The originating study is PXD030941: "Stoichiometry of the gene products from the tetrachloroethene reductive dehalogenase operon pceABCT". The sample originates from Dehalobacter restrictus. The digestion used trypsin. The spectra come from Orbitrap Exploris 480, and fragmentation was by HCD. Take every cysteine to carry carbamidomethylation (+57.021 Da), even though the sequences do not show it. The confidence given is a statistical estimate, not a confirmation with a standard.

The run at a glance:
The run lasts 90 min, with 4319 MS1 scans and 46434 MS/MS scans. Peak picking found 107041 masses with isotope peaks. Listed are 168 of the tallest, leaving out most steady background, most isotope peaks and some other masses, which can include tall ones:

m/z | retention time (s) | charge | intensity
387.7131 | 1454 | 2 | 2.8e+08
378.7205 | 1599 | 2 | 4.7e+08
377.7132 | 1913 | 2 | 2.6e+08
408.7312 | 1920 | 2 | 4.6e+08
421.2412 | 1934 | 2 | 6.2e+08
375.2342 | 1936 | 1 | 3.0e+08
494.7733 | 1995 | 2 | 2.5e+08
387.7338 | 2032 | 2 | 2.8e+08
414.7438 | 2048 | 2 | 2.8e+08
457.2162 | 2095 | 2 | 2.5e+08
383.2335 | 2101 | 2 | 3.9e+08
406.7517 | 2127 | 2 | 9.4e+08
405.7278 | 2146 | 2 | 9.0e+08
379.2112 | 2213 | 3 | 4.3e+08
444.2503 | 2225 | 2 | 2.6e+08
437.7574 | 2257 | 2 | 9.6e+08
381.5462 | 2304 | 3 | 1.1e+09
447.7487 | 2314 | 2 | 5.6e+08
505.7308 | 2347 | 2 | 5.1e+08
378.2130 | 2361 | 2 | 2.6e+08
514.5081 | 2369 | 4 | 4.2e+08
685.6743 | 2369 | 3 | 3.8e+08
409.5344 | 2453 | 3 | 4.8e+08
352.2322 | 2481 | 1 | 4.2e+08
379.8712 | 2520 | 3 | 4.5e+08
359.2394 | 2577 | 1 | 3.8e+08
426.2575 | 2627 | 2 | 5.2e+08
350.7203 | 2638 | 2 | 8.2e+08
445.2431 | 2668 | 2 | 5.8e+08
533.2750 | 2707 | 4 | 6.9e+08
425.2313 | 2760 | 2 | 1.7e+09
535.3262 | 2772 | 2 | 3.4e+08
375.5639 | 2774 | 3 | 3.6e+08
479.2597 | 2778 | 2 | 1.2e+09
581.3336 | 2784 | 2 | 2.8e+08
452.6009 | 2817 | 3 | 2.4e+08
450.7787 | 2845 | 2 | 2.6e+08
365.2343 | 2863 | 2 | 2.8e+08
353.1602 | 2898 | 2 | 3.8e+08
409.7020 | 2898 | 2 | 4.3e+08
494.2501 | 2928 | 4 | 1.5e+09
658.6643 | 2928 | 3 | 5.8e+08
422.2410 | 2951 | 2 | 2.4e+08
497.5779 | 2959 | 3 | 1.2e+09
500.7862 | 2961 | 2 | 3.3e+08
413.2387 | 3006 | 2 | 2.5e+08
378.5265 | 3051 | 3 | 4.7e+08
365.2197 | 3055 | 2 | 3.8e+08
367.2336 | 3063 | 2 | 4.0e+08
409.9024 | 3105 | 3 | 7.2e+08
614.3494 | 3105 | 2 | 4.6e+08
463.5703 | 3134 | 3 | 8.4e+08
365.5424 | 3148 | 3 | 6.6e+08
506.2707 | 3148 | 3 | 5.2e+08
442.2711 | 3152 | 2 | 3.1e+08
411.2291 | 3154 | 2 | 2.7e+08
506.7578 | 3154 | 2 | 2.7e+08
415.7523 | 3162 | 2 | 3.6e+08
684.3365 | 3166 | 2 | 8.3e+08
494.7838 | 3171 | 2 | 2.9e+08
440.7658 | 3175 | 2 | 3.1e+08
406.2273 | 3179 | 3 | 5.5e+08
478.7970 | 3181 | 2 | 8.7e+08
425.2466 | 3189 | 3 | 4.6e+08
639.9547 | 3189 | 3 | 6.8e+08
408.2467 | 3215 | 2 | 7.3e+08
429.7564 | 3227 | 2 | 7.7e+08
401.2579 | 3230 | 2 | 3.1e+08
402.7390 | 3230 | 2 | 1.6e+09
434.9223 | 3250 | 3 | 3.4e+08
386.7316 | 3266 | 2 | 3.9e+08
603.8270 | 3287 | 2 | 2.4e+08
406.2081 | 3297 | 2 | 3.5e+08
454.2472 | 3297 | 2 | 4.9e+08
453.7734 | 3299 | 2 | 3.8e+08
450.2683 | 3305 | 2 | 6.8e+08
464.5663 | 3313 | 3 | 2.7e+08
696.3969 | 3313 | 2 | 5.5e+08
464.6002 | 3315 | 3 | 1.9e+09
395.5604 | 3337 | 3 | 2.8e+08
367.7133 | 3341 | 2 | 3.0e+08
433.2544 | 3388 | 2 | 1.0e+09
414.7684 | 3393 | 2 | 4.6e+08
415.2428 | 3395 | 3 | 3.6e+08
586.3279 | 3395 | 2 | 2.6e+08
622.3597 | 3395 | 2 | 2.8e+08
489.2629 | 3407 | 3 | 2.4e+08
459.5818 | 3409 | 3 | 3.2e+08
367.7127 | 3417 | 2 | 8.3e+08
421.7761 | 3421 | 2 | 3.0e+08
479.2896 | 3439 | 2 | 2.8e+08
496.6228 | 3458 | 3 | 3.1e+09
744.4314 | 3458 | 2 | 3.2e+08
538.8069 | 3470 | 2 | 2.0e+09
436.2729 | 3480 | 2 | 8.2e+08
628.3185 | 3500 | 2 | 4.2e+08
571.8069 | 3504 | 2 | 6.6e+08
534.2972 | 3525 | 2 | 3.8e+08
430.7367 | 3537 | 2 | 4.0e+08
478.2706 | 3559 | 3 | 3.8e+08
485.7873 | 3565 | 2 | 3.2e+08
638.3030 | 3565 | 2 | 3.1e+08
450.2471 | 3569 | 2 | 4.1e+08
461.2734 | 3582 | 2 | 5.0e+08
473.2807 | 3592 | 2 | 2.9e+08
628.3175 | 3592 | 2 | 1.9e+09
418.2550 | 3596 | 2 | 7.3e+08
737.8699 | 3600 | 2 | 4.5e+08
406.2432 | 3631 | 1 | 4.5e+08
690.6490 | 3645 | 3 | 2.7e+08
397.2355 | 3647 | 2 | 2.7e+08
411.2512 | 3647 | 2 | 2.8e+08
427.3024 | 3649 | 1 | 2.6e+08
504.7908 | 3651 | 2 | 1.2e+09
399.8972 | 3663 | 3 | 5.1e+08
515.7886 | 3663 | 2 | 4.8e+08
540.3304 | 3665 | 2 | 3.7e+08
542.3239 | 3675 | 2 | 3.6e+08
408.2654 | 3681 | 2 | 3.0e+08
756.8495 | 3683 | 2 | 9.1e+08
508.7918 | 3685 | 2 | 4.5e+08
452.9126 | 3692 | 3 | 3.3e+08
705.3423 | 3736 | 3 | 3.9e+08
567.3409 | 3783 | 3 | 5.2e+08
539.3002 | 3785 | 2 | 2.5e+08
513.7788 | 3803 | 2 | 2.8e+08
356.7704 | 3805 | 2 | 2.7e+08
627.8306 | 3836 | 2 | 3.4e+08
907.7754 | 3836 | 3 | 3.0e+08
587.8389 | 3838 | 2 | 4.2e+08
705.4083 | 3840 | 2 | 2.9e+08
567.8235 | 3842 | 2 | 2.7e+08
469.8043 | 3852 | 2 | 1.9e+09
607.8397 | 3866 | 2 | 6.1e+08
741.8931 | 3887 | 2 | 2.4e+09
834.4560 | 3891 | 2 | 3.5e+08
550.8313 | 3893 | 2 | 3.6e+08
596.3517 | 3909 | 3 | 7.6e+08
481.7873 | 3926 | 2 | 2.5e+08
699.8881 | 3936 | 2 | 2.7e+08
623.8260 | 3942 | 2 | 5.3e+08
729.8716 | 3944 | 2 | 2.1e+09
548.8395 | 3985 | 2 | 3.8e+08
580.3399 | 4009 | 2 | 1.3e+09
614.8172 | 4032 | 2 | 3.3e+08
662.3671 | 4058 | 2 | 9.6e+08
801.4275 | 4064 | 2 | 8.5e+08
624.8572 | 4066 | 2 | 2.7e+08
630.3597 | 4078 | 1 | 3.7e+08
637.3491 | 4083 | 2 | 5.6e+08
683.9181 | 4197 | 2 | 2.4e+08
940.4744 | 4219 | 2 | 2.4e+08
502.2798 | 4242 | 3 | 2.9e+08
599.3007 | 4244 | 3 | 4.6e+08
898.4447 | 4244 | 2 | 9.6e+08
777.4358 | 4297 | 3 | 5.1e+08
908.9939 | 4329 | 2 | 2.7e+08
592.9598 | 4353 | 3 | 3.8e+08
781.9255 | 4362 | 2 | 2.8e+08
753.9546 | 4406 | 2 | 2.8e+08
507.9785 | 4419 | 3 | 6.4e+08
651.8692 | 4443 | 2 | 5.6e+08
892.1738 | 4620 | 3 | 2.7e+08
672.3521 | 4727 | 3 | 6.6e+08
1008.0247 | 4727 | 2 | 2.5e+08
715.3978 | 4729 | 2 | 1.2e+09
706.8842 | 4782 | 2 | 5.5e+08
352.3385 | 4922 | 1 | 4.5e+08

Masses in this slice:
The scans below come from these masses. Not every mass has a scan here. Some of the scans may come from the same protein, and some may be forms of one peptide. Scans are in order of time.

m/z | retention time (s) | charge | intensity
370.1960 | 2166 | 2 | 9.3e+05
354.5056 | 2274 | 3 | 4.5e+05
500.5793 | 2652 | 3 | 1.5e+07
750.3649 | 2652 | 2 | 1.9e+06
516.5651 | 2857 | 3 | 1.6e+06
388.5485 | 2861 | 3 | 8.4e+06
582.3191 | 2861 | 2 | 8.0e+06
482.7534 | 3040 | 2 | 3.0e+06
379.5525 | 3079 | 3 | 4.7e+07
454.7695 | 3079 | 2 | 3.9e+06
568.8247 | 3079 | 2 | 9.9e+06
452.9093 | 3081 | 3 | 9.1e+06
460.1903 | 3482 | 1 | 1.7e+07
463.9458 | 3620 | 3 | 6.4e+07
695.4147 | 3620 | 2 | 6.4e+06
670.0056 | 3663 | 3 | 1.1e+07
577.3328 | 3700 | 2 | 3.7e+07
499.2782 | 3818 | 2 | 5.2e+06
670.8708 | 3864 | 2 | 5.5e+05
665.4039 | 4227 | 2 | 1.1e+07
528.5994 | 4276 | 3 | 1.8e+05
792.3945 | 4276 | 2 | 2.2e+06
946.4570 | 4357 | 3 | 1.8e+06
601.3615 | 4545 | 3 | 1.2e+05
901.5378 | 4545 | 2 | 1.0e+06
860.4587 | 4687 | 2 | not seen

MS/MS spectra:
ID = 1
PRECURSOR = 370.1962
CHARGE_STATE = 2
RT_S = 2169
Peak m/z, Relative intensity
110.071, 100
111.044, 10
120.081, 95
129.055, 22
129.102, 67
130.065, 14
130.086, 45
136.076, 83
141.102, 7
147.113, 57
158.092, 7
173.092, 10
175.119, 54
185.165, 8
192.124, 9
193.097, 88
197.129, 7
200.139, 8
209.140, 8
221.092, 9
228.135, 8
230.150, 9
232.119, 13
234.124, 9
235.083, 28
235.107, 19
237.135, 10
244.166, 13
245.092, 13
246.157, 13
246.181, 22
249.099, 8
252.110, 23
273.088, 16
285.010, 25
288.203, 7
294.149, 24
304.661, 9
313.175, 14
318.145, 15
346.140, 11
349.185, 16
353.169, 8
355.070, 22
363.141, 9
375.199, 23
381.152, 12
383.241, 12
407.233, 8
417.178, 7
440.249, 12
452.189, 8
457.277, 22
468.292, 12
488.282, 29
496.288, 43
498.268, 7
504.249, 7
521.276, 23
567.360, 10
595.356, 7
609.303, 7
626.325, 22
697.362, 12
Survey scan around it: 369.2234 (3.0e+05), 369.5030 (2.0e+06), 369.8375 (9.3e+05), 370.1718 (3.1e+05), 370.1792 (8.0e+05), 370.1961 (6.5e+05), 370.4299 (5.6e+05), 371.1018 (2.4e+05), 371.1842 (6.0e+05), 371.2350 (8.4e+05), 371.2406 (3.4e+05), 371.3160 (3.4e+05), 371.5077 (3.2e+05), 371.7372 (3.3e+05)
Interpretation: unassigned

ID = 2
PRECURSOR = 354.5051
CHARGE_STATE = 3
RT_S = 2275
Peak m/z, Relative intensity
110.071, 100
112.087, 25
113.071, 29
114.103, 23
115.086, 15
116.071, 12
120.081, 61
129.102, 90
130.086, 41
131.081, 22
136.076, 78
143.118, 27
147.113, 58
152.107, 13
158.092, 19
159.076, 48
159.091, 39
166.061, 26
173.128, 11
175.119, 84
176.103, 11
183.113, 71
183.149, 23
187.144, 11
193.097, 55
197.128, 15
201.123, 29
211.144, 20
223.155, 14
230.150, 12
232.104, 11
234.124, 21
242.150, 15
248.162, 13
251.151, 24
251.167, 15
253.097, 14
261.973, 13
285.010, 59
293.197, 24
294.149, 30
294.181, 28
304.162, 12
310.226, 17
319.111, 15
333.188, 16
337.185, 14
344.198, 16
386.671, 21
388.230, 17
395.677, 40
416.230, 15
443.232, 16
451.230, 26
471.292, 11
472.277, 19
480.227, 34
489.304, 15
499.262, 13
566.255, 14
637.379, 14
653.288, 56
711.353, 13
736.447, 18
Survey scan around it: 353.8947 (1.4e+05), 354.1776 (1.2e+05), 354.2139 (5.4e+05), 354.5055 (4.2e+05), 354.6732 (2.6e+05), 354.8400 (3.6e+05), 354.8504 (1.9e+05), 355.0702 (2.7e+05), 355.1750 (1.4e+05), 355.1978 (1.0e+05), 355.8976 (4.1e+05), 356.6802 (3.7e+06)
Interpretation: GTIHSDFER, almost certain
Protein: Ribosome-binding ATPase YchF (ychF, A0A857DLG0)
Matched peaks: 110.071 is immonium H | 112.087 is immonium R-NH3 | 120.081 is immonium F | 131.081 is a2 | 158.092 is y1-NH3 | 159.076 is b2 | 175.119 is y1 | 304.162 is y2 | 386.671 is y6-H2O++ | 395.677 is y6++ | 451.230 is y3 | 566.255 is y4 | 653.288 is y5

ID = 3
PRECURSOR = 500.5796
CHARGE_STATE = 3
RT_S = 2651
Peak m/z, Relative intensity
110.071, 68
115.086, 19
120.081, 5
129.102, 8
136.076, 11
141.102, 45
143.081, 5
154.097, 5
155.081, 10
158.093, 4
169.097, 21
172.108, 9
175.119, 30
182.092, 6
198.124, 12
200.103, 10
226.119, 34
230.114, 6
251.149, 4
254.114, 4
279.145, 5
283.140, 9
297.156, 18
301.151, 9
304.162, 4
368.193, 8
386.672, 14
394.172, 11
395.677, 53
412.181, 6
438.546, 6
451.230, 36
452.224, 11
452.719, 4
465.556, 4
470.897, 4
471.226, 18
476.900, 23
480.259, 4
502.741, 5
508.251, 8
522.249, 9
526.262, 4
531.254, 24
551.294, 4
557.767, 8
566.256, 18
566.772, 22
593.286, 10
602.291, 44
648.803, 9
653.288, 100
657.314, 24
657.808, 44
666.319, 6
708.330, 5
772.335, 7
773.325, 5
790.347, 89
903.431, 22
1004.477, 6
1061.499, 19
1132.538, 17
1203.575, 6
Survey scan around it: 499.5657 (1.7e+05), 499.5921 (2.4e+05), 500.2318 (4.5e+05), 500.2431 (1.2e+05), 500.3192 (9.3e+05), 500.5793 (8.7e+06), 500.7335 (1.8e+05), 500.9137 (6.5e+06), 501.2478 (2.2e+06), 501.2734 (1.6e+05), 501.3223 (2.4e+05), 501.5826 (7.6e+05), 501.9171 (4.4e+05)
Compared with scan 2, this peptide measures about 438.22 Da heavier. Recurring here: that scan's y1, y2, y3, y4, y5 and y6++.
Interpretation: APQAAGTIHSDFER, almost certain
Protein: Ribosome-binding ATPase YchF (ychF, A0A857DLG0)
Matched peaks: 110.071 is immonium H | 115.086 is int(AA-CO) | 120.081 is immonium F | 141.102 is a2 | 143.081 is int(AA) | 158.093 is y1-NH3 | 169.097 is b2 | 172.108 is int(QA-CO) | 175.119 is y1 | 200.103 is int(QA) | 226.119 is y3++ | 230.114 is int(AGT) | 251.149 is int(IH) | 279.145 is b3-H2O | 297.156 is b3 | 301.151 is int(AAGT) | 304.162 is y2 | 368.193 is b4 | 386.672 is y6-H2O++ | 395.677 is y6++ | 451.230 is y3 | 452.224 is y7++ | 476.900 is y13+++ | 502.741 is y8++ | 522.249 is y9-H2O++ | 526.262 is int(PQAAGT) | 531.254 is y9++ | 557.767 is y10-H2O++ | 566.256 is y4 | 566.772 is y10++ | 593.286 is y11-H2O++ | 602.291 is y11++ | 653.288 is y5 | 657.314 is y12-H2O++ | 657.808 is y12-NH3++ | 666.319 is y12++ | 772.335 is y6-H2O | 773.325 is y6-NH3 | 790.347 is y6 | 903.431 is y7 | 1004.477 is y8 | 1061.499 is y9 | 1132.538 is y10 | 1203.575 is y11

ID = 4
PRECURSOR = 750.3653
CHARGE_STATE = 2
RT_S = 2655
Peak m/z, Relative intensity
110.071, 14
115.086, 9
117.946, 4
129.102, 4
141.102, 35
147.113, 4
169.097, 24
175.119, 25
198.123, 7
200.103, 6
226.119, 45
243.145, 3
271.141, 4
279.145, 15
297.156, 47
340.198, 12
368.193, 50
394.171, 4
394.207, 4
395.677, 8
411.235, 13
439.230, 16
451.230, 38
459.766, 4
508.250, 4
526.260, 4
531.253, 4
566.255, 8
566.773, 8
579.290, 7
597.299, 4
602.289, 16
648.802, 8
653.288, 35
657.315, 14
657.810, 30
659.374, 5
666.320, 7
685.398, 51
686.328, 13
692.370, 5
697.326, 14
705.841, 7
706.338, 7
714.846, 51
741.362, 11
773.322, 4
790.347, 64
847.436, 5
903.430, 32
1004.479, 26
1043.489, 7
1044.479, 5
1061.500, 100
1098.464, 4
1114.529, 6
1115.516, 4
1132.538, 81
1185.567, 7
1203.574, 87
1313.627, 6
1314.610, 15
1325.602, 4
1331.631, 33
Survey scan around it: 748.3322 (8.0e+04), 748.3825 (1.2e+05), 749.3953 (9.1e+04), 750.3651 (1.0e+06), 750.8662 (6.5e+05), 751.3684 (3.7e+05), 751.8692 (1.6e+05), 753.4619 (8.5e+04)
Same neutral mass as scan 3, in a different charge state and at about the same time. The peaks in common include that scan's y8, y9, y9++, y10, y10++, y11, y11++ and y12++.
Interpretation: APQAAGTIHSDFER, almost certain
Protein: Ribosome-binding ATPase YchF (ychF, A0A857DLG0)
Matched peaks: 110.071 is immonium H | 141.102 is a2 | 169.097 is b2 | 175.119 is y1 | 198.123 is int(PQ-CO) | 200.103 is int(QA) | 226.119 is int(PQ) | 271.141 is int(QAA) | 279.145 is b3-H2O | 297.156 is b3 | 340.198 is a4 | 368.193 is b4 | 411.235 is a5 | 439.230 is b5 | 451.230 is y3 | 526.260 is int(PQAAGT) | 531.253 is y9++ | 566.255 is y4 | 566.773 is y10++ | 579.290 is b7-H2O | 597.299 is b7 | 602.289 is y11++ | 653.288 is y5 | 657.315 is y12-H2O++ | 657.810 is y12-NH3++ | 666.320 is y12++ | 692.370 is b8-H2O | 705.841 is y13-H2O++ | 706.338 is y13-NH3++ | 714.846 is y13++ | 741.362 is p-H2O++ | 773.322 is y6-NH3 | 790.347 is y6 | 847.436 is b9 | 903.430 is y7 | 1004.479 is y8 | 1043.489 is y9-H2O | 1044.479 is y9-NH3 | 1061.500 is y9 | 1114.529 is y10-H2O | 1115.516 is y10-NH3 | 1132.538 is y10 | 1185.567 is y11-H2O | 1203.574 is y11 | 1313.627 is y12-H2O | 1314.610 is y12-NH3 | 1325.602 is b13 | 1331.631 is y12

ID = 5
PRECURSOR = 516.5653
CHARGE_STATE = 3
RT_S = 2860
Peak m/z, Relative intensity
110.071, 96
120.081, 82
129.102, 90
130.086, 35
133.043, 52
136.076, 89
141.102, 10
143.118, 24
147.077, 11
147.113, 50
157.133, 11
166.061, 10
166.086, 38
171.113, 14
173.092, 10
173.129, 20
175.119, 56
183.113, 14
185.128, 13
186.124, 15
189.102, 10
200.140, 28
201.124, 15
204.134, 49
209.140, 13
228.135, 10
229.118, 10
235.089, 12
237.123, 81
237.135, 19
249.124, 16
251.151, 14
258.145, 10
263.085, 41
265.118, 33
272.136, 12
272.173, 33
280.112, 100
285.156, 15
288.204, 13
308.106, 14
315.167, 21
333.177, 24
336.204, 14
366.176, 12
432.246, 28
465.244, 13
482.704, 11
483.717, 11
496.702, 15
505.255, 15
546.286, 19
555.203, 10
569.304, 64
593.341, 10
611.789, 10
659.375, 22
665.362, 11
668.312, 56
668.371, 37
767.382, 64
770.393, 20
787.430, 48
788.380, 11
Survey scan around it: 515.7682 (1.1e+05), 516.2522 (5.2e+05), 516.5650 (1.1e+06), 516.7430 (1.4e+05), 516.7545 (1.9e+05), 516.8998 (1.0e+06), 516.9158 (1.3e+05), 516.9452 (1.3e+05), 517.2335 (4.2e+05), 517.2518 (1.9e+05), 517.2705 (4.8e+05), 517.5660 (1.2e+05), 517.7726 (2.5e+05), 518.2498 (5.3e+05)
Interpretation: CFEDDNVVHVEGK, almost certain
Protein: Ribosome-binding ATPase YchF (ychF, A0A857DLG0)
Matched peaks: 110.071 is immonium H | 120.081 is immonium F | 129.102 is y1-H2O | 130.086 is y1-NH3 | 133.043 is a1 | 147.113 is y1 | 186.124 is y2-H2O | 204.134 is y2 | 280.112 is a2 | 285.156 is y5++ | 308.106 is b2 | 315.167 is y3-H2O | 333.177 is y3 | 336.204 is int(VVH) | 366.176 is int(HVE) | 432.246 is y4 | 465.244 is int(VHVE) | 569.304 is y5 | 611.789 is y11-H2O++ | 668.371 is y6

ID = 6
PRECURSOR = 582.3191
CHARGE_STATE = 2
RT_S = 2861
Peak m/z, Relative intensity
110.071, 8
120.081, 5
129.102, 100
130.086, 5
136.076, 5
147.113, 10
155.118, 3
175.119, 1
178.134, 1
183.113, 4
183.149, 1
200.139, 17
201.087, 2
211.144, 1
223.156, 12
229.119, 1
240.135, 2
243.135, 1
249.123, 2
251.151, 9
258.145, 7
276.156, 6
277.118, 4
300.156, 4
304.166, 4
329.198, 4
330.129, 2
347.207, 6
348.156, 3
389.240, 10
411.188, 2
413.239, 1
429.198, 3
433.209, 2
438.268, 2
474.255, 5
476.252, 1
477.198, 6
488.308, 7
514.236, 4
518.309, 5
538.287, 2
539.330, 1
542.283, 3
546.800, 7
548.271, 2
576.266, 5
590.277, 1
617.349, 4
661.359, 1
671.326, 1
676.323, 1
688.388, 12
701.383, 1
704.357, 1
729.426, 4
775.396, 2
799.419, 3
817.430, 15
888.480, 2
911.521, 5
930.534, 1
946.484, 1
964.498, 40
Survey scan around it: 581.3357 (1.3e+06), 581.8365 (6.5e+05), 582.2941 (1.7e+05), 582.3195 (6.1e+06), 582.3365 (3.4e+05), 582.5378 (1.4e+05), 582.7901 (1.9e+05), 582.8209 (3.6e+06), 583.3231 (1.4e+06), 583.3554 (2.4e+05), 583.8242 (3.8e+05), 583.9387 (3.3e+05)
Interpretation: AKFEAEVLEK, almost certain
Protein: Ribosome-binding ATPase YchF (ychF, A0A857DLG0)
Matched peaks: 120.081 is immonium F | 129.102 is y1-H2O | 130.086 is y1-NH3 | 147.113 is y1 | 183.113 is b2-NH3 | 200.139 is b2 | 201.087 is int(EA) | 229.119 is int(EV) | 243.135 is int(LE) | 249.123 is int(FE-CO) | 258.145 is y2-H2O | 276.156 is y2 | 277.118 is int(FE) | 300.156 is int(AEV) | 329.198 is b3-H2O | 330.129 is int(EAE) | 347.207 is b3 | 348.156 is int(FEA) | 389.240 is y3 | 413.239 is int(AEVL) | 429.198 is int(EAEV) | 476.252 is b4 | 477.198 is int(FEAE) | 488.308 is y4 | 538.287 is y9-NH3++ | 546.800 is y9++ | 617.349 is y5 | 688.388 is y6 | 775.396 is b7 | 799.419 is y7-H2O | 817.430 is y7 | 888.480 is b8 | 946.484 is y8-H2O | 964.498 is y8

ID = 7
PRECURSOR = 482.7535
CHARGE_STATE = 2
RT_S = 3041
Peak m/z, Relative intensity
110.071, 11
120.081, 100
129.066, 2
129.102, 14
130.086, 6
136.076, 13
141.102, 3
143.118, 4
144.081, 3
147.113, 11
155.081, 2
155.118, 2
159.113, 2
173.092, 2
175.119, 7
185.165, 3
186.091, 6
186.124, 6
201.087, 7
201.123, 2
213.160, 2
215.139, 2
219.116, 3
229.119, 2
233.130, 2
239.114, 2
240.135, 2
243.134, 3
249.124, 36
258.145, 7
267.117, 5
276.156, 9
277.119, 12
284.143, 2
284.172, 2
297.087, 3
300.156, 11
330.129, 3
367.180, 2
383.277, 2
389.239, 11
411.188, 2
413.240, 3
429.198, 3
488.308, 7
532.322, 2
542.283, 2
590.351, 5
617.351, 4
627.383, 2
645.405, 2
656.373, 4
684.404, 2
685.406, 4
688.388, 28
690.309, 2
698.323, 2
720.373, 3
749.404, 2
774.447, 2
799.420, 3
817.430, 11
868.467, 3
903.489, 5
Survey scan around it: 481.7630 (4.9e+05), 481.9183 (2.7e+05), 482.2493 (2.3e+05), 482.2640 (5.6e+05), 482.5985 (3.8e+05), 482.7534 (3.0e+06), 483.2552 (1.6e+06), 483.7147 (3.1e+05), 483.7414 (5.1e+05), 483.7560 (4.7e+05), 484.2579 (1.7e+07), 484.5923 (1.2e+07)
Compared with scan 6, the neutral mass is about 199.13 Da lighter. The peaks in common include that scan's y1, y2, y3, y4, y5, y6 and y7. Shifted by that mass: that scan's b4 to 277.119 (b2 here).
Interpretation: FEAEVLEK, almost certain
Protein: Ribosome-binding ATPase YchF (ychF, A0A857DLG0)
Matched peaks: 120.081 is immonium F | 129.102 is y1-H2O | 130.086 is y1-NH3 | 147.113 is y1 | 173.092 is int(EA-CO) | 185.165 is int(VL-CO) | 201.087 is int(EA) | 201.123 is int(EV-CO) | 213.160 is int(VL) | 215.139 is int(LE-CO) | 229.119 is int(EV) | 243.134 is int(LE) | 249.124 is a2 | 258.145 is y2-H2O | 276.156 is y2 | 277.119 is b2 | 300.156 is int(AEV) | 330.129 is int(EAE) | 389.239 is y3 | 413.240 is int(AEVL) | 429.198 is int(EAEV) | 488.308 is y4 | 617.351 is y5 | 688.388 is y6 | 799.420 is y7-H2O | 817.430 is y7

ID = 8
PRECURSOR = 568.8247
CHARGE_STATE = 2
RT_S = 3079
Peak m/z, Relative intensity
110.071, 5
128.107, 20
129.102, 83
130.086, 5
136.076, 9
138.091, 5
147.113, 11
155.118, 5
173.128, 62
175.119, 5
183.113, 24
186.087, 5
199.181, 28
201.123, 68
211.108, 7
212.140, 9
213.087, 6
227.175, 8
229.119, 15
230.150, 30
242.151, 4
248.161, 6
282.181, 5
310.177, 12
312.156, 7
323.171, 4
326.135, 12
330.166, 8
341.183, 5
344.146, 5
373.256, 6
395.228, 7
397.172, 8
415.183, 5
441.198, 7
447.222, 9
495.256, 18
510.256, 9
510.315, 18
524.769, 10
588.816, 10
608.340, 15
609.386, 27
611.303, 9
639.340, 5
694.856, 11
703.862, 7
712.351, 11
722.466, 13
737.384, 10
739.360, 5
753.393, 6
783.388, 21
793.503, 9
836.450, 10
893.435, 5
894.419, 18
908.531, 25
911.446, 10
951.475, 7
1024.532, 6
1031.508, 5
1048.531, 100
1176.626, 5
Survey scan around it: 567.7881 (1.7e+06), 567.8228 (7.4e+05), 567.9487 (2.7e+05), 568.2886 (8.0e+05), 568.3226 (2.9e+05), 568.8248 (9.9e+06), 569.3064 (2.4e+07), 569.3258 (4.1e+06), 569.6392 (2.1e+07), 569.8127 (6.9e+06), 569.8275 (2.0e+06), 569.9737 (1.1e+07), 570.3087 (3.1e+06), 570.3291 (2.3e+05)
Interpretation: EVDAIVHVVR, almost certain
Protein: Ribosome-binding ATPase YchF (ychF, A0A857DLG0)
Matched peaks: 110.071 is immonium H | 175.119 is y1 | 201.123 is a2 | 211.108 is b2-H2O | 229.119 is b2 | 326.135 is b3-H2O | 344.146 is b3 | 373.256 is y3 | 397.172 is b4-H2O | 415.183 is b4 | 510.256 is b5-H2O | 510.315 is y4 | 609.386 is y5 | 722.466 is y6 | 793.503 is y7 | 908.531 is y8
Probably mixed in: VTVETKPDVELGQYK, charge 3, m/z 569.31; its peaks: 147.113 is y1 | 310.177 is y2 | 495.256 is y4 | 608.340 is y5 | 737.384 is y6 | 836.450 is y7 | 951.475 is y8 | 1048.531 is y9 | 1176.626 is y10

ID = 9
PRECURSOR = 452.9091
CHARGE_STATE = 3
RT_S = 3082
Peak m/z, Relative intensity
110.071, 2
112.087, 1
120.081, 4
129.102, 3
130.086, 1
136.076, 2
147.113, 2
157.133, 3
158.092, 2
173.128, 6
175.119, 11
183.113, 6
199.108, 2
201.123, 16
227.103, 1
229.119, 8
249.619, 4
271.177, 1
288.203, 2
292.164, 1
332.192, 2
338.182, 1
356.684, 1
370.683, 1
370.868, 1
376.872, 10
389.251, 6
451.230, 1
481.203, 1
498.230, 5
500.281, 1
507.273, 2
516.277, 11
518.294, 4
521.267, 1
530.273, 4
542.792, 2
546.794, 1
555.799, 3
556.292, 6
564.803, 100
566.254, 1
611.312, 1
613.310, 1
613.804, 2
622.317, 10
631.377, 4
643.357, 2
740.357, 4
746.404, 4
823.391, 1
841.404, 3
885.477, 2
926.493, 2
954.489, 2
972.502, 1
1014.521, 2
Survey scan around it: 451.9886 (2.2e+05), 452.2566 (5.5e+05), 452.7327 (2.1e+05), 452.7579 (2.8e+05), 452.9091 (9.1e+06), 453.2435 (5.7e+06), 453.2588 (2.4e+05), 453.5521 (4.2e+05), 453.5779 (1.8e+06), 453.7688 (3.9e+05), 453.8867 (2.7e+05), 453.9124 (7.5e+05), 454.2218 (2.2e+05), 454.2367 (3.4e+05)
Interpretation: IDPERDIETIR, almost certain
Protein: Ribosome-binding ATPase YchF (ychF, A0A857DLG0)
Matched peaks: 112.087 is immonium R-NH3 | 158.092 is y1-NH3 | 175.119 is y1 | 199.108 is int(PE-CO) | 201.123 is a2 | 227.103 is int(PE) | 229.119 is b2 | 271.177 is y2-NH3 | 288.203 is y2 | 376.872 is y9+++ | 389.251 is y3 | 498.230 is int(DPER) | 500.281 is y4-H2O | 507.273 is y8-H2O++ | 516.277 is y8++ | 518.294 is y4 | 555.799 is y9-H2O++ | 556.292 is y9-NH3++ | 564.803 is y9++ | 611.312 is b5 | 613.310 is y10-H2O++ | 613.804 is y10-NH3++ | 622.317 is y10++ | 631.377 is y5 | 740.357 is int(PERDIE) | 746.404 is y6 | 885.477 is y7-NH3 | 1014.521 is y8-NH3

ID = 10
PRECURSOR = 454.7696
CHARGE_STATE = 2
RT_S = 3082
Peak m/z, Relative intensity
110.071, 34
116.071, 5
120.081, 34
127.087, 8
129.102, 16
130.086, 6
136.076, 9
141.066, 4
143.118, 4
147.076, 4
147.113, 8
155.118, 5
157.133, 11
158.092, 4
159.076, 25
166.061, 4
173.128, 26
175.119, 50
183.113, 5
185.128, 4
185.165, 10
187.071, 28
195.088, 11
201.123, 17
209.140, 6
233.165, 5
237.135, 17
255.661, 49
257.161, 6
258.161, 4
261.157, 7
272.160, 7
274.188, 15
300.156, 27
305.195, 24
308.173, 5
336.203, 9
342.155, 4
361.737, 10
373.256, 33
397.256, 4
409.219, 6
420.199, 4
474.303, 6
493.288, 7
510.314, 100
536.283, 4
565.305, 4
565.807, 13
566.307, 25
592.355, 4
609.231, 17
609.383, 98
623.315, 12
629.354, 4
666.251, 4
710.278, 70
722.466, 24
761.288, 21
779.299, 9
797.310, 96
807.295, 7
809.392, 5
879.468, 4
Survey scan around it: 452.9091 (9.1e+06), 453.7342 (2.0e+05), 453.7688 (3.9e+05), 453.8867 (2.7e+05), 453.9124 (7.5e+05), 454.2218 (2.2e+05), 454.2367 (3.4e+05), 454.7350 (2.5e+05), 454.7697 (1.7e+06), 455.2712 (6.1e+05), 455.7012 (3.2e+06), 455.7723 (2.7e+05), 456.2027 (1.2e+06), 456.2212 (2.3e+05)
Relative to scan 8, the neutral mass is about 228.11 Da lighter. The two peak together, so the shorter may have broken off the longer in the ion source. Recurring here: scan 8's y1, y3, y4, y5 and y6. Shifted by that mass: scan 8's b4 to 187.071 (b2 here).
Interpretation: DAIVHVVR, almost certain
Protein: Ribosome-binding ATPase YchF (ychF, A0A857DLG0)
Matched peaks: 110.071 is immonium H | 157.133 is int(AI-CO) | 158.092 is y1-NH3 | 159.076 is a2 | 175.119 is y1 | 185.128 is int(AI) | 187.071 is b2 | 209.140 is int(VH-CO) | 237.135 is int(VH) | 255.661 is y4++ | 257.161 is y2-NH3 | 272.160 is a3 | 274.188 is y2 | 300.156 is b3 | 305.195 is y5++ | 336.203 is int(VHV) | 361.737 is y6++ | 373.256 is y3 | 397.256 is y7++ | 493.288 is y4-NH3 | 510.314 is y4 | 536.283 is b5 | 592.355 is y5-NH3 | 609.383 is y5 | 722.466 is y6

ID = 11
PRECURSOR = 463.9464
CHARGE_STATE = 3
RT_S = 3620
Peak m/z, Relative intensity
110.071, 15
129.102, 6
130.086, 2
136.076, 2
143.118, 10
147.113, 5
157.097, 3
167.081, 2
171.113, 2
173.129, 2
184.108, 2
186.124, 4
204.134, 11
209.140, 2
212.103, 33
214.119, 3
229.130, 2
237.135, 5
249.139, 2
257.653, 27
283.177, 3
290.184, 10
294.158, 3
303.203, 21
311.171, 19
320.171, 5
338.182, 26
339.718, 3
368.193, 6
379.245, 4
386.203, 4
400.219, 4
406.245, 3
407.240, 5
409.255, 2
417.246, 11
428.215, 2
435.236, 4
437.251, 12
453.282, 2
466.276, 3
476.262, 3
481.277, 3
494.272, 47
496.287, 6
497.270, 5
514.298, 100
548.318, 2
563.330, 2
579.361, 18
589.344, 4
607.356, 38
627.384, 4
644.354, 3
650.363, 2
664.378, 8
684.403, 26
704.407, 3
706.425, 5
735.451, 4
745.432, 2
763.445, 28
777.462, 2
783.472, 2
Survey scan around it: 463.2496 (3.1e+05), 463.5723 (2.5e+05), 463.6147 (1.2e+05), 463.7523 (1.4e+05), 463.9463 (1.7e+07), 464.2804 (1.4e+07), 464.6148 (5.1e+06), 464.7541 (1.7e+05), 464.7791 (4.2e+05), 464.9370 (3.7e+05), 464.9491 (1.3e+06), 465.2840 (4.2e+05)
Interpretation: SLHVGIVGLPNVGK, almost certain
Protein: Ribosome-binding ATPase YchF (ychF, A0A857DLG0)
Matched peaks: 110.071 is immonium H | 129.102 is y1-H2O | 130.086 is y1-NH3 | 143.118 is int(GI-CO) | 147.113 is y1 | 157.097 is int(VG) | 171.113 is int(GI) | 173.129 is a2 | 184.108 is int(PN-CO) | 186.124 is y2-H2O | 204.134 is y2 | 209.140 is int(HV-CO) | 212.103 is int(PN) | 214.119 is int(NV) | 237.135 is int(HV) | 249.139 is y5-NH3++ | 257.653 is y5++ | 294.158 is int(HVG) | 303.203 is y3 | 311.171 is int(PNV) | 320.171 is b3-H2O | 338.182 is b3 | 368.193 is int(PNVG) | 400.219 is y4-NH3 | 407.240 is int(LHVG) | 409.255 is a4 | 417.246 is y4 | 437.251 is b4 | 466.276 is a5 | 476.262 is b5-H2O | 494.272 is b5 | 497.270 is y5-NH3 | 514.298 is y5 | 579.361 is a6 | 589.344 is b6-H2O | 607.356 is b6 | 627.384 is y6 | 684.403 is y7 | 706.425 is b7 | 735.451 is a8 | 745.432 is b8-H2O | 763.445 is b8 | 783.472 is y8

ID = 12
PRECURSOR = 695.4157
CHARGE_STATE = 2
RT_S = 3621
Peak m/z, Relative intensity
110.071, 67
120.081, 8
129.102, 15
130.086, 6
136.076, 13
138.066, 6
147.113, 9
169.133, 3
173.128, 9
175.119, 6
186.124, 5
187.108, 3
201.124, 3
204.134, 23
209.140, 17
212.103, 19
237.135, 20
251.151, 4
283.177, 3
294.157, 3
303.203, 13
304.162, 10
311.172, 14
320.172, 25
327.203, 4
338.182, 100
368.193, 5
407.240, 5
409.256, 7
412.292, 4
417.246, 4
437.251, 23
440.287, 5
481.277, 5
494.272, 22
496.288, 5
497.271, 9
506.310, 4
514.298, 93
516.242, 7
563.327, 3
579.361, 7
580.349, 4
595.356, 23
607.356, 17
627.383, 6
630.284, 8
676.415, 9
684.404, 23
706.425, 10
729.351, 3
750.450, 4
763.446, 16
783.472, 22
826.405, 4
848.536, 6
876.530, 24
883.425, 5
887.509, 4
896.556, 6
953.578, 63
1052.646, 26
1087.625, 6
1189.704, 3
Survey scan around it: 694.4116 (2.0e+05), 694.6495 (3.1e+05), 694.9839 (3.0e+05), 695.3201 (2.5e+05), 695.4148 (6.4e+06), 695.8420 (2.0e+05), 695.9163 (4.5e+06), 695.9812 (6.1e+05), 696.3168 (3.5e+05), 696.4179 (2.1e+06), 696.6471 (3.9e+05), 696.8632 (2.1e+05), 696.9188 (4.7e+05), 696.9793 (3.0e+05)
The same neutral mass as scan 11, at another charge and at about the same time. The peaks in common include that scan's y1, y2, y3, y4, y5, y6, y7 and y8.
Interpretation: SLHVGIVGLPNVGK, almost certain
Protein: Ribosome-binding ATPase YchF (ychF, A0A857DLG0)
Matched peaks: 110.071 is immonium H | 129.102 is y1-H2O | 130.086 is y1-NH3 | 147.113 is y1 | 173.128 is a2 | 186.124 is y2-H2O | 187.108 is y2-NH3 | 201.124 is b2 | 204.134 is y2 | 209.140 is int(HV-CO) | 212.103 is int(PN) | 237.135 is int(HV) | 251.151 is int(LH) | 294.157 is int(HVG) | 303.203 is y3 | 311.172 is int(PNV) | 320.172 is b3-H2O | 327.203 is int(GIVG) | 338.182 is b3 | 368.193 is int(PNVG) | 407.240 is int(LHVG) | 409.256 is a4 | 417.246 is y4 | 437.251 is b4 | 494.272 is b5 | 497.271 is y5-NH3 | 514.298 is y5 | 579.361 is a6 | 595.356 is y12++ | 607.356 is b6 | 627.383 is y6 | 684.404 is y7 | 706.425 is b7 | 763.446 is b8 | 783.472 is y8 | 848.536 is a9 | 876.530 is b9 | 896.556 is y9 | 953.578 is y10 | 1052.646 is y11 | 1087.625 is b11 | 1189.704 is y12

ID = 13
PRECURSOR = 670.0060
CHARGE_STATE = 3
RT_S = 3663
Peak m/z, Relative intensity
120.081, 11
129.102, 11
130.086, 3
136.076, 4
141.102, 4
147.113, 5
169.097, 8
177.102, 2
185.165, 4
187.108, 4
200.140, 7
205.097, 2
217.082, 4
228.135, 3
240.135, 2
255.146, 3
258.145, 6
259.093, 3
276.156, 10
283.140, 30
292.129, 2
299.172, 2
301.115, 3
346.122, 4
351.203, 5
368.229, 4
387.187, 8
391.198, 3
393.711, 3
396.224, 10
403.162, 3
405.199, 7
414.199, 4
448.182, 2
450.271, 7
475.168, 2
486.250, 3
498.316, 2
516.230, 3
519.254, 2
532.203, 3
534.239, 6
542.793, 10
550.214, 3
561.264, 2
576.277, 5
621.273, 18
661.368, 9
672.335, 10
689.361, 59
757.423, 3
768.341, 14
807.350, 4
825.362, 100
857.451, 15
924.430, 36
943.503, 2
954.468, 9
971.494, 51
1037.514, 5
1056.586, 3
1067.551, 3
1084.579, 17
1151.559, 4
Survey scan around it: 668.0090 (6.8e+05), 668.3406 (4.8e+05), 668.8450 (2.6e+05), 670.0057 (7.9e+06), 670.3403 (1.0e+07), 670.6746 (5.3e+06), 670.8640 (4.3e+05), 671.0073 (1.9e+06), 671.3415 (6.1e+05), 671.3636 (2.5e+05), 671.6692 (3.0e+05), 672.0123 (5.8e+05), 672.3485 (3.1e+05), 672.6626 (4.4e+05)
Interpretation: KFDQGIPANLVGFSEEEK, almost certain
Protein: Ribosome-binding ATPase YchF (ychF, A0A857DLG0)
Matched peaks: 120.081 is immonium F | 129.102 is y1-H2O | 130.086 is y1-NH3 | 141.102 is int(PA-CO) | 147.113 is y1 | 169.097 is int(PA) | 177.102 is int(GF-CO) | 200.140 is int(NL-CO) | 205.097 is int(GF) | 217.082 is int(SE) | 228.135 is int(NL) | 258.145 is y2-H2O | 259.093 is int(EE) | 276.156 is y2 | 283.140 is int(PAN) | 292.129 is int(GFS) | 299.172 is int(QGI) | 301.115 is int(DQG) | 346.122 is int(SEE) | 387.187 is y3-H2O | 391.198 is b3 | 393.711 is b7++ | 396.224 is int(QGIP) | 405.199 is y3 | 414.199 is int(DQGI) | 448.182 is int(FDQG) | 475.168 is int(SEEE) | 486.250 is b9++ | 516.230 is y4-H2O | 519.254 is b4 | 534.239 is y4 | 542.793 is b10++ | 576.277 is b5 | 621.273 is y5 | 661.368 is a6 | 672.335 is b6-NH3 | 689.361 is b6 | 768.341 is y6 | 807.350 is y7-H2O | 825.362 is y7 | 857.451 is b8 | 924.430 is y8 | 943.503 is a9 | 954.468 is b9-NH3 | 971.494 is b9 | 1037.514 is y9 | 1056.586 is a10 | 1067.551 is b10-NH3 | 1084.579 is b10 | 1151.559 is y10

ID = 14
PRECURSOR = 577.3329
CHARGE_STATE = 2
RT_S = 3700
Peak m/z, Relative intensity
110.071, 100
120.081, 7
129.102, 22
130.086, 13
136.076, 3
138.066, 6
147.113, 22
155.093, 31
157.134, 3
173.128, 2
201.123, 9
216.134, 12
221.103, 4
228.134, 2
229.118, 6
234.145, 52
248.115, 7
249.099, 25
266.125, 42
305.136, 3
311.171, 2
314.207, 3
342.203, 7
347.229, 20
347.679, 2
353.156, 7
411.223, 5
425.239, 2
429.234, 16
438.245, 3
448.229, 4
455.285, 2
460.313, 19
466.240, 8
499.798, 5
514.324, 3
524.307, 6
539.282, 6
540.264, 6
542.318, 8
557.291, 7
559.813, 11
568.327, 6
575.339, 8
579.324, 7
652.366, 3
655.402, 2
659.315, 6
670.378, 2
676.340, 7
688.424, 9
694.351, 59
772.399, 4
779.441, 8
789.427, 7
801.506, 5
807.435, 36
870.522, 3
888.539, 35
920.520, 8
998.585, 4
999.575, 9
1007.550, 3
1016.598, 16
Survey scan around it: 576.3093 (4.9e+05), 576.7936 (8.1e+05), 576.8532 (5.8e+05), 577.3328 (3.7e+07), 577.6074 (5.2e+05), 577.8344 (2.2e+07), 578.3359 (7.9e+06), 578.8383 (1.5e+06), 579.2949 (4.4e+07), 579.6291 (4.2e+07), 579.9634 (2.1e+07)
Interpretation: HQSILDILSK, almost certain
Protein: DUF1573 domain-containing protein (GQ588_02585, A0A857DH46)
Matched peaks: 110.071 is immonium H | 129.102 is y1-H2O | 130.086 is y1-NH3 | 147.113 is y1 | 173.128 is int(SI-CO) | 201.123 is int(SI) | 216.134 is y2-H2O | 229.118 is int(LD) | 234.145 is y2 | 248.115 is b2-H2O | 249.099 is b2-NH3 | 266.125 is b2 | 314.207 is int(SIL) | 342.203 is int(ILD) | 347.229 is y3 | 347.679 is b6++ | 353.156 is b3 | 429.234 is int(SILD) | 438.245 is a4 | 448.229 is b4-H2O | 455.285 is int(ILDI) | 460.313 is y4 | 466.240 is b4 | 499.798 is y9-H2O++ | 568.327 is p-H2O++ | 575.339 is y5 | 579.324 is b5 | 676.340 is b6-H2O | 688.424 is y6 | 694.351 is b6 | 779.441 is a7 | 789.427 is b7-H2O | 801.506 is y7 | 807.435 is b7 | 870.522 is y8-H2O | 888.539 is y8 | 920.520 is b8 | 998.585 is y9-H2O | 999.575 is y9-NH3 | 1007.550 is b9 | 1016.598 is y9

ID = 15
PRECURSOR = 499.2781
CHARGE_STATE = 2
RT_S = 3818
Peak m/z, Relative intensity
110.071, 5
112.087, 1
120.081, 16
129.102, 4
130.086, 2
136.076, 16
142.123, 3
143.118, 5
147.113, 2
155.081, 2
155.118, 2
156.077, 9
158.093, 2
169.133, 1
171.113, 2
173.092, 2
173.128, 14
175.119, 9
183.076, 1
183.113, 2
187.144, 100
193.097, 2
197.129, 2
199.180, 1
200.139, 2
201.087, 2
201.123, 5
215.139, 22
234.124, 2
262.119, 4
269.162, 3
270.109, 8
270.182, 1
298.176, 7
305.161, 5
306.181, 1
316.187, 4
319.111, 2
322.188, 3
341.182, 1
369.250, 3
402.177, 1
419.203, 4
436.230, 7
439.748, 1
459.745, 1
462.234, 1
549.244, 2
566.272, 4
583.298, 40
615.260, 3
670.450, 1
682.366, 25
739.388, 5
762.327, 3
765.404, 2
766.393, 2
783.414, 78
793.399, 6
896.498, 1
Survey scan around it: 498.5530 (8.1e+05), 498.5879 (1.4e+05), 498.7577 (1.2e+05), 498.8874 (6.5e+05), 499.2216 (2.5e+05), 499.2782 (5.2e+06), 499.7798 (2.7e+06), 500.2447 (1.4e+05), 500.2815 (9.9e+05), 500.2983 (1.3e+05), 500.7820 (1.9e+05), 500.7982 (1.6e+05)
Interpretation: TLTVFNFR, almost certain
Protein: DUF1573 domain-containing protein (GQ588_02585, A0A857DH46)
Matched peaks: 112.087 is immonium R-NH3 | 120.081 is immonium F | 158.093 is y1-NH3 | 173.128 is int(TV-CO) | 175.119 is y1 | 183.113 is int(TV-H2O) | 187.144 is a2 | 197.129 is b2-H2O | 201.123 is int(TV) | 215.139 is b2 | 234.124 is int(FN-CO) | 262.119 is int(FN) | 298.176 is b3-H2O | 305.161 is y2-NH3 | 316.187 is b3 | 322.188 is y2 | 419.203 is y3-NH3 | 436.230 is y3 | 439.748 is y7-H2O++ | 462.234 is int(TVFN) | 566.272 is y4-NH3 | 583.298 is y4 | 682.366 is y5 | 765.404 is y6-H2O | 766.393 is y6-NH3 | 783.414 is y6 | 896.498 is y7

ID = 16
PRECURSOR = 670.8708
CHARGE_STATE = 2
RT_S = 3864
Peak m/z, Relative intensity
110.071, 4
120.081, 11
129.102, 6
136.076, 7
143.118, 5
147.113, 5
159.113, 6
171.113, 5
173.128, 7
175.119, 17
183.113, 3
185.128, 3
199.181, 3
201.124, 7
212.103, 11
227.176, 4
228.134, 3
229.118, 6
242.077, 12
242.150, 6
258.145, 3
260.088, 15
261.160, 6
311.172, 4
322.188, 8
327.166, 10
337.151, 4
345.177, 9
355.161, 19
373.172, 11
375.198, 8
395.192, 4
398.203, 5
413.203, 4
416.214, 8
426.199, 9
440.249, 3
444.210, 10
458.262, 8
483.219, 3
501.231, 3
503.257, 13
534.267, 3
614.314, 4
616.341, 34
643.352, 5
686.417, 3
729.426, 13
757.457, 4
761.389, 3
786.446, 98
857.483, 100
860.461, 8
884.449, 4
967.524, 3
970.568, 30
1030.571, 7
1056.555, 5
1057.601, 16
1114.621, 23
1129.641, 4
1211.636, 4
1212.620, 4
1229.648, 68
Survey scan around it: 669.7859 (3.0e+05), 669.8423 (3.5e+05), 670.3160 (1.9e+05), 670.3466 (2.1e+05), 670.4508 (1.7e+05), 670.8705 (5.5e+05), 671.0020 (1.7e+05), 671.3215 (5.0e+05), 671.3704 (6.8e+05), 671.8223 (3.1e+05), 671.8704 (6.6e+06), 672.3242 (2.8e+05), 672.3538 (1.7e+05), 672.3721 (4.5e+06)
Interpretation: PNVGIVQVPDFR, more likely than not
Protein: Ribosome-binding ATPase YchF (ychF, A0A857DLG0), if the peptide is right
Matched peaks: 120.081 is immonium F | 175.119 is y1 | 212.103 is b2 | 311.172 is b3 | 322.188 is y2 | 534.267 is y4 | 761.389 is y6 | 860.461 is y7 | 1030.571 is y9 | 1129.641 is y10

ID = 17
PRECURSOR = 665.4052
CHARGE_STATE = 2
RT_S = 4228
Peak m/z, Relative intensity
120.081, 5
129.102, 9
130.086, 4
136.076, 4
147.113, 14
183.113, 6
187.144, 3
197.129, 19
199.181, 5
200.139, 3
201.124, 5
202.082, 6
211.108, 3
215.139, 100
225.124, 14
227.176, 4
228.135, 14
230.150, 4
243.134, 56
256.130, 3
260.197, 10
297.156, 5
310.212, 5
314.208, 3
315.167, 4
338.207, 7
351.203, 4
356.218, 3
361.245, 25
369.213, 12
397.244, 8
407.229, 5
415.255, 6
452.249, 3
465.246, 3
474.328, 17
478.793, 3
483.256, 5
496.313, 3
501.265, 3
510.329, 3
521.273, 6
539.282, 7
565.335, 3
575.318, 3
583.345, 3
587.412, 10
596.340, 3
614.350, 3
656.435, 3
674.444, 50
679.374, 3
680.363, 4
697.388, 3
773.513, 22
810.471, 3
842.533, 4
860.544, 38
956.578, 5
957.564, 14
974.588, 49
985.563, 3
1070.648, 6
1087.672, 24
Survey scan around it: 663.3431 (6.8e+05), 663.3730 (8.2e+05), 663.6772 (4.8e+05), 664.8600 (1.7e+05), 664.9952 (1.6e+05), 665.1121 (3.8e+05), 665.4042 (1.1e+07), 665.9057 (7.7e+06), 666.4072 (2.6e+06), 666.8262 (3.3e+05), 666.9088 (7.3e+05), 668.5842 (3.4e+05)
Interpretation: ELLNSVSLLTLK, almost certain
Protein: Ribosome-binding ATPase YchF (ychF, A0A857DLG0)
Matched peaks: 129.102 is y1-H2O | 130.086 is y1-NH3 | 147.113 is y1 | 183.113 is int(SL-H2O) | 199.181 is int(LL-CO) | 200.139 is int(LN-CO) | 201.124 is int(SL) | 202.082 is int(NS) | 215.139 is a2 | 225.124 is b2-H2O | 227.176 is int(LL) | 228.135 is int(LN) | 243.134 is b2 | 260.197 is y2 | 297.156 is int(LNS-H2O) | 314.208 is int(SLL) | 315.167 is int(LNS) | 338.207 is b3-H2O | 356.218 is b3 | 361.245 is y3 | 415.255 is int(SLLT) | 452.249 is b4-H2O | 474.328 is y4 | 478.793 is y9-H2O++ | 539.282 is b5-H2O | 587.412 is y5 | 656.435 is y6-H2O | 674.444 is y6 | 773.513 is y7 | 842.533 is y8-H2O | 860.544 is y8 | 956.578 is y9-H2O | 957.564 is y9-NH3 | 974.588 is y9 | 1070.648 is y10-NH3 | 1087.672 is y10

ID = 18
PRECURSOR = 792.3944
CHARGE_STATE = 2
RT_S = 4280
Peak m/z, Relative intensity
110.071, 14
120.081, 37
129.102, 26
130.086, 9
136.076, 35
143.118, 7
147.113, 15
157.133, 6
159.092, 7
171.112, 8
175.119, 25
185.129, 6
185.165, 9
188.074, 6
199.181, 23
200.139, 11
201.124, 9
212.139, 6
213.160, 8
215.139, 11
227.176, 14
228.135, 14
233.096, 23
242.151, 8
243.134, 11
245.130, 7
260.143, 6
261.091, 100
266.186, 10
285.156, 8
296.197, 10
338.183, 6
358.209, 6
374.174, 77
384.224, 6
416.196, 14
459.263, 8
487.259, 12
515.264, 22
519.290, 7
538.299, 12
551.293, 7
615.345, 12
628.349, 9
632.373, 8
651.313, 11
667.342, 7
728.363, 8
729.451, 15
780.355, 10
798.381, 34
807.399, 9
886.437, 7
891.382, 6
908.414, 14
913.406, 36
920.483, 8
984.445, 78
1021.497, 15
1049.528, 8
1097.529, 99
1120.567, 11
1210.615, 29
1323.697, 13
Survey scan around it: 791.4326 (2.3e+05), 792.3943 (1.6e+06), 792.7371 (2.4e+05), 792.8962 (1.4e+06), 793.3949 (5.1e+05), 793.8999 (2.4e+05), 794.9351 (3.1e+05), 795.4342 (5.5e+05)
Interpretation: MELILADMETVYR, almost certain
Protein: Ribosome-binding ATPase YchF (ychF, A0A857DLG0)
Matched peaks: 136.076 is immonium Y | 157.133 is int(LA-CO) | 175.119 is y1 | 185.129 is int(LA) | 199.181 is int(LI-CO) | 201.124 is int(TV) | 215.139 is int(EL-CO) | 227.176 is int(LI) | 233.096 is a2 | 243.134 is int(EL) | 261.091 is b2 | 338.183 is y2 | 374.174 is b3 | 459.263 is a4 | 487.259 is b4 | 538.299 is y4 | 667.342 is y5 | 798.381 is y6 | 913.406 is y7 | 984.445 is y8 | 1097.529 is y9 | 1210.615 is y10 | 1323.697 is y11

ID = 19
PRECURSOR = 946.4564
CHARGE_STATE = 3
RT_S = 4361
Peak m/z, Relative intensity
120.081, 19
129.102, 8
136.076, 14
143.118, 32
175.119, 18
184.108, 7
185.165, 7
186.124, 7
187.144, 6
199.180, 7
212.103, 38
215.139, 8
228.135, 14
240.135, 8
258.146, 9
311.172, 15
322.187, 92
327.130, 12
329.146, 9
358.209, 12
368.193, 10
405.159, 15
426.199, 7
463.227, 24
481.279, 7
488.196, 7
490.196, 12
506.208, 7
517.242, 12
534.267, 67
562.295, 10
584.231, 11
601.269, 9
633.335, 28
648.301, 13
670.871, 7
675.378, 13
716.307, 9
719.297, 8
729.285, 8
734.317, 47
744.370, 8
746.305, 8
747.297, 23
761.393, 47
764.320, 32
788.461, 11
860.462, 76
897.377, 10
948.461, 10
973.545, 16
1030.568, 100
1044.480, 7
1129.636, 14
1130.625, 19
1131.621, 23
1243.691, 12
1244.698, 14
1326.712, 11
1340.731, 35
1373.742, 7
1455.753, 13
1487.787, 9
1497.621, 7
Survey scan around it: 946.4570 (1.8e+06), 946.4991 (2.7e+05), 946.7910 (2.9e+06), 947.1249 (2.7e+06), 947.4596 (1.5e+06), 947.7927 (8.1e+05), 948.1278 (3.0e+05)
Interpretation: AGAESANYPFCTIDPNVGIVQVPDFR, almost certain
Protein: Ribosome-binding ATPase YchF (ychF, A0A857DLG0)
Matched peaks: 120.081 is immonium F | 136.076 is immonium Y | 175.119 is y1 | 184.108 is int(PN-CO) | 187.144 is int(TI-CO) | 212.103 is int(PN) | 215.139 is int(TI) | 228.135 is int(VQ) | 311.172 is int(PNV) | 322.187 is y2 | 327.130 is int(DPN) | 329.146 is b4 | 368.193 is int(PNVG) | 405.159 is int(PFC) | 426.199 is int(DPNV) | 481.279 is int(PNVGI) | 490.196 is int(CTID) | 506.208 is int(PFCT) | 517.242 is y4-NH3 | 534.267 is y4 | 584.231 is b7-NH3 | 633.335 is y5 | 670.871 is y12++ | 734.317 is int(PFCTID) | 744.370 is y6-NH3 | 746.305 is b8-H2O | 747.297 is b8-NH3 | 761.393 is y6 | 764.320 is b8 | 860.462 is y7 | 973.545 is y8 | 1030.568 is y9 | 1129.636 is y10 | 1340.731 is y12 | 1455.753 is y13 | 1497.621 is b14

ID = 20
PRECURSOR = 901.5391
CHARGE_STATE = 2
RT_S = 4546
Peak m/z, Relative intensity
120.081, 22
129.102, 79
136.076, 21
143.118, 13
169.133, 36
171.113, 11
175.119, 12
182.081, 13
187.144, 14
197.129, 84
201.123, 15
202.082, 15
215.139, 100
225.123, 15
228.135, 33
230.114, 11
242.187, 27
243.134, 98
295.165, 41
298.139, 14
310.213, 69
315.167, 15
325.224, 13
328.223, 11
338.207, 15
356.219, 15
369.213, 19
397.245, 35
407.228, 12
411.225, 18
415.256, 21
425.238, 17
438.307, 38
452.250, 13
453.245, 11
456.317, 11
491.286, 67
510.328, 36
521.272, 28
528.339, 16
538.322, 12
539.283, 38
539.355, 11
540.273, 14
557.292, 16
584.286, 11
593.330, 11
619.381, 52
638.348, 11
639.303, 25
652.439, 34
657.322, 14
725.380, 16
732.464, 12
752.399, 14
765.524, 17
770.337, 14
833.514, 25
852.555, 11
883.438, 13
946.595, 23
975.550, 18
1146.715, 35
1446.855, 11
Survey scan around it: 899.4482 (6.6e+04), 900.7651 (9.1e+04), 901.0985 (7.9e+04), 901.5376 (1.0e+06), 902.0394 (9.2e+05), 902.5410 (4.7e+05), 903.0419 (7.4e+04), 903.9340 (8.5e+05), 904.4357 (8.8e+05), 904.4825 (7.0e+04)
Compared with scan 17, this peptide measures about 472.27 Da heavier. Shared peaks include that scan's b2 and b3. Shifted by that mass: that scan's y1 to 619.381 (y5 here), y2 to 732.464 (y6 here), y3 to 833.514 (y7 here), y4 to 946.595 (y8 here), y6 to 1146.715 (y10 here).
Interpretation: ELLNSVSLLTLKPVIY, almost certain
Protein: Ribosome-binding ATPase YchF (ychF, A0A857DLG0)
Matched peaks: 136.076 is immonium Y | 169.133 is int(PV-CO) | 182.081 is y1 | 197.129 is int(PV) | 201.123 is int(SL) | 202.082 is int(NS) | 215.139 is a2 | 225.123 is b2-H2O | 228.135 is int(LN) | 242.187 is int(LK) | 243.134 is b2 | 295.165 is y2 | 310.213 is int(PVI) | 315.167 is int(LNS) | 325.224 is int(KPV) | 328.223 is a3 | 338.207 is b3-H2O | 356.219 is b3 | 415.256 is int(SLLT) | 438.307 is int(LKPV) | 452.250 is b4-H2O | 456.317 is int(LTLK) | 491.286 is y4 | 539.283 is b5-H2O | 557.292 is b5 | 619.381 is y5 | 638.348 is b6-H2O | 725.380 is b7-H2O | 732.464 is y6 | 833.514 is y7 | 946.595 is y8 | 1146.715 is y10 | 1446.855 is y13

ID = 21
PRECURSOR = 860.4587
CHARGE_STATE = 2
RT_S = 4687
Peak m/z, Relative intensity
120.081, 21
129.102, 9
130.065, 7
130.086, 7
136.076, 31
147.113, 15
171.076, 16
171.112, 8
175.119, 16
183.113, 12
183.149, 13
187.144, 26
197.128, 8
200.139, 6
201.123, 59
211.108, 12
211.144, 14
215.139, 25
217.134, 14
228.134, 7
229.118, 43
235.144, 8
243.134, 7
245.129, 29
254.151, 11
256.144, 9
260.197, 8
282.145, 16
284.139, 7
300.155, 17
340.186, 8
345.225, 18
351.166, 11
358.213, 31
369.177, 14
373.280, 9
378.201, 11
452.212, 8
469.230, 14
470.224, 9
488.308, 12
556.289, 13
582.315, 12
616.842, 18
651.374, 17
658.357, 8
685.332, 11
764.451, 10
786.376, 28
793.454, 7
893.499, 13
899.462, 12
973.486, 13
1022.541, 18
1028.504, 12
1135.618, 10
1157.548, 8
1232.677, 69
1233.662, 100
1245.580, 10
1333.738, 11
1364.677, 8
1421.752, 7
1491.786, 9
Interpretation: EVASTPLEEIYDILK, almost certain
Protein: Toprim domain-containing protein (GQ588_09510, A0A857DK25)
Matched peaks: 129.102 is y1-H2O | 130.086 is y1-NH3 | 136.076 is immonium Y | 147.113 is y1 | 171.112 is int(VA) | 183.149 is int(PL-CO) | 201.123 is a2 | 211.108 is b2-H2O | 211.144 is int(PL) | 229.118 is b2 | 243.134 is int(LE) | 260.197 is y2 | 282.145 is b3-H2O | 300.155 is b3 | 340.186 is int(PLE) | 369.177 is b4-H2O | 373.280 is y3 | 469.230 is int(PLEE) | 470.224 is b5-H2O | 488.308 is y4 | 582.315 is int(PLEEI) | 616.842 is y10++ | 651.374 is y5 | 658.357 is y11-H2O++ | 764.451 is y6 | 893.499 is y7 | 1022.541 is y8 | 1135.618 is y9 | 1232.677 is y10 | 1333.738 is y11 | 1491.786 is y13
Probably mixed in: TLYVGNLPWSTTSEELTEYFAR, charge 3, m/z 859.76; its peaks: 175.119 is y1 | 215.139 is b2 | 378.201 is b3 | 556.289 is y4 | 685.332 is y5 | 786.376 is y6 | 899.462 is y7 | 1028.504 is y8 | 1157.548 is y9

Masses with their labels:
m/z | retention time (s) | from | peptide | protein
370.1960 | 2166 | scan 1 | unknown | -
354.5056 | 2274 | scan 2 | GTIHSDFER | ychF
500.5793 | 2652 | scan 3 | APQAAGTIHSDFER | ychF
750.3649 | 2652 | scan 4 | APQAAGTIHSDFER | ychF
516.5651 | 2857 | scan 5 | CFEDDNVVHVEGK | ychF
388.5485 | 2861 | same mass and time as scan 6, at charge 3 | AKFEAEVLEK | ychF
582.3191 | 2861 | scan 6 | AKFEAEVLEK | ychF
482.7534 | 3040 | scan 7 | FEAEVLEK | ychF
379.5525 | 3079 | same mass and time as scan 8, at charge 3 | EVDAIVHVVR | ychF
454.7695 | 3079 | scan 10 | DAIVHVVR | ychF
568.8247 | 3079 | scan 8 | EVDAIVHVVR | ychF
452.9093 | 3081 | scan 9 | IDPERDIETIR | ychF
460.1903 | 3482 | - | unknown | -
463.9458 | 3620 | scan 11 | SLHVGIVGLPNVGK | ychF
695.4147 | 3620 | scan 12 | SLHVGIVGLPNVGK | ychF
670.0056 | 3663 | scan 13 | KFDQGIPANLVGFSEEEK | ychF
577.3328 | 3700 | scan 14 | HQSILDILSK | DUF1573 domain-containing protein (A0A857DH46)
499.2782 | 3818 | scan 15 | TLTVFNFR | DUF1573 domain-containing protein (A0A857DH46)
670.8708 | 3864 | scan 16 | PNVGIVQVPDFR (uncertain) | ychF, if the peptide is right
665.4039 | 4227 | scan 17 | ELLNSVSLLTLK | ychF
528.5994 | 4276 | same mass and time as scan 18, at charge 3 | MELILADMETVYR | ychF
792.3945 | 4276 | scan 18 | MELILADMETVYR | ychF
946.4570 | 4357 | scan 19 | AGAESANYPFCTIDPNVGIVQVPDFR | ychF
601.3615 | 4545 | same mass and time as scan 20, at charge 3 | ELLNSVSLLTLKPVIY | ychF
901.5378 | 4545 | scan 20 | ELLNSVSLLTLKPVIY | ychF
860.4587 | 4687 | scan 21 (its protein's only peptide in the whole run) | EVASTPLEEIYDILK | Toprim domain-containing protein (A0A857DK25) (rests on one peptide)

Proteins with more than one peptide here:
- Scans 2, 3, 4, 5, 6, 7, 8, 9, 10, 11, 12, 13, 17, 18, 19 and 20: 14 peptides of Ribosome-binding ATPase YchF (ychF, A0A857DLG0). These scans cover residues 2-15, 25-50, 96-142, 158-167, 171-204 and 304-317 of its 366 residues. Scan 16 may belong here too.
- Scans 14 and 15: 2 peptides of DUF1573 domain-containing protein (GQ588_02585, A0A857DH46). These scans cover residues 19-28 and 123-130 of its 130 residues.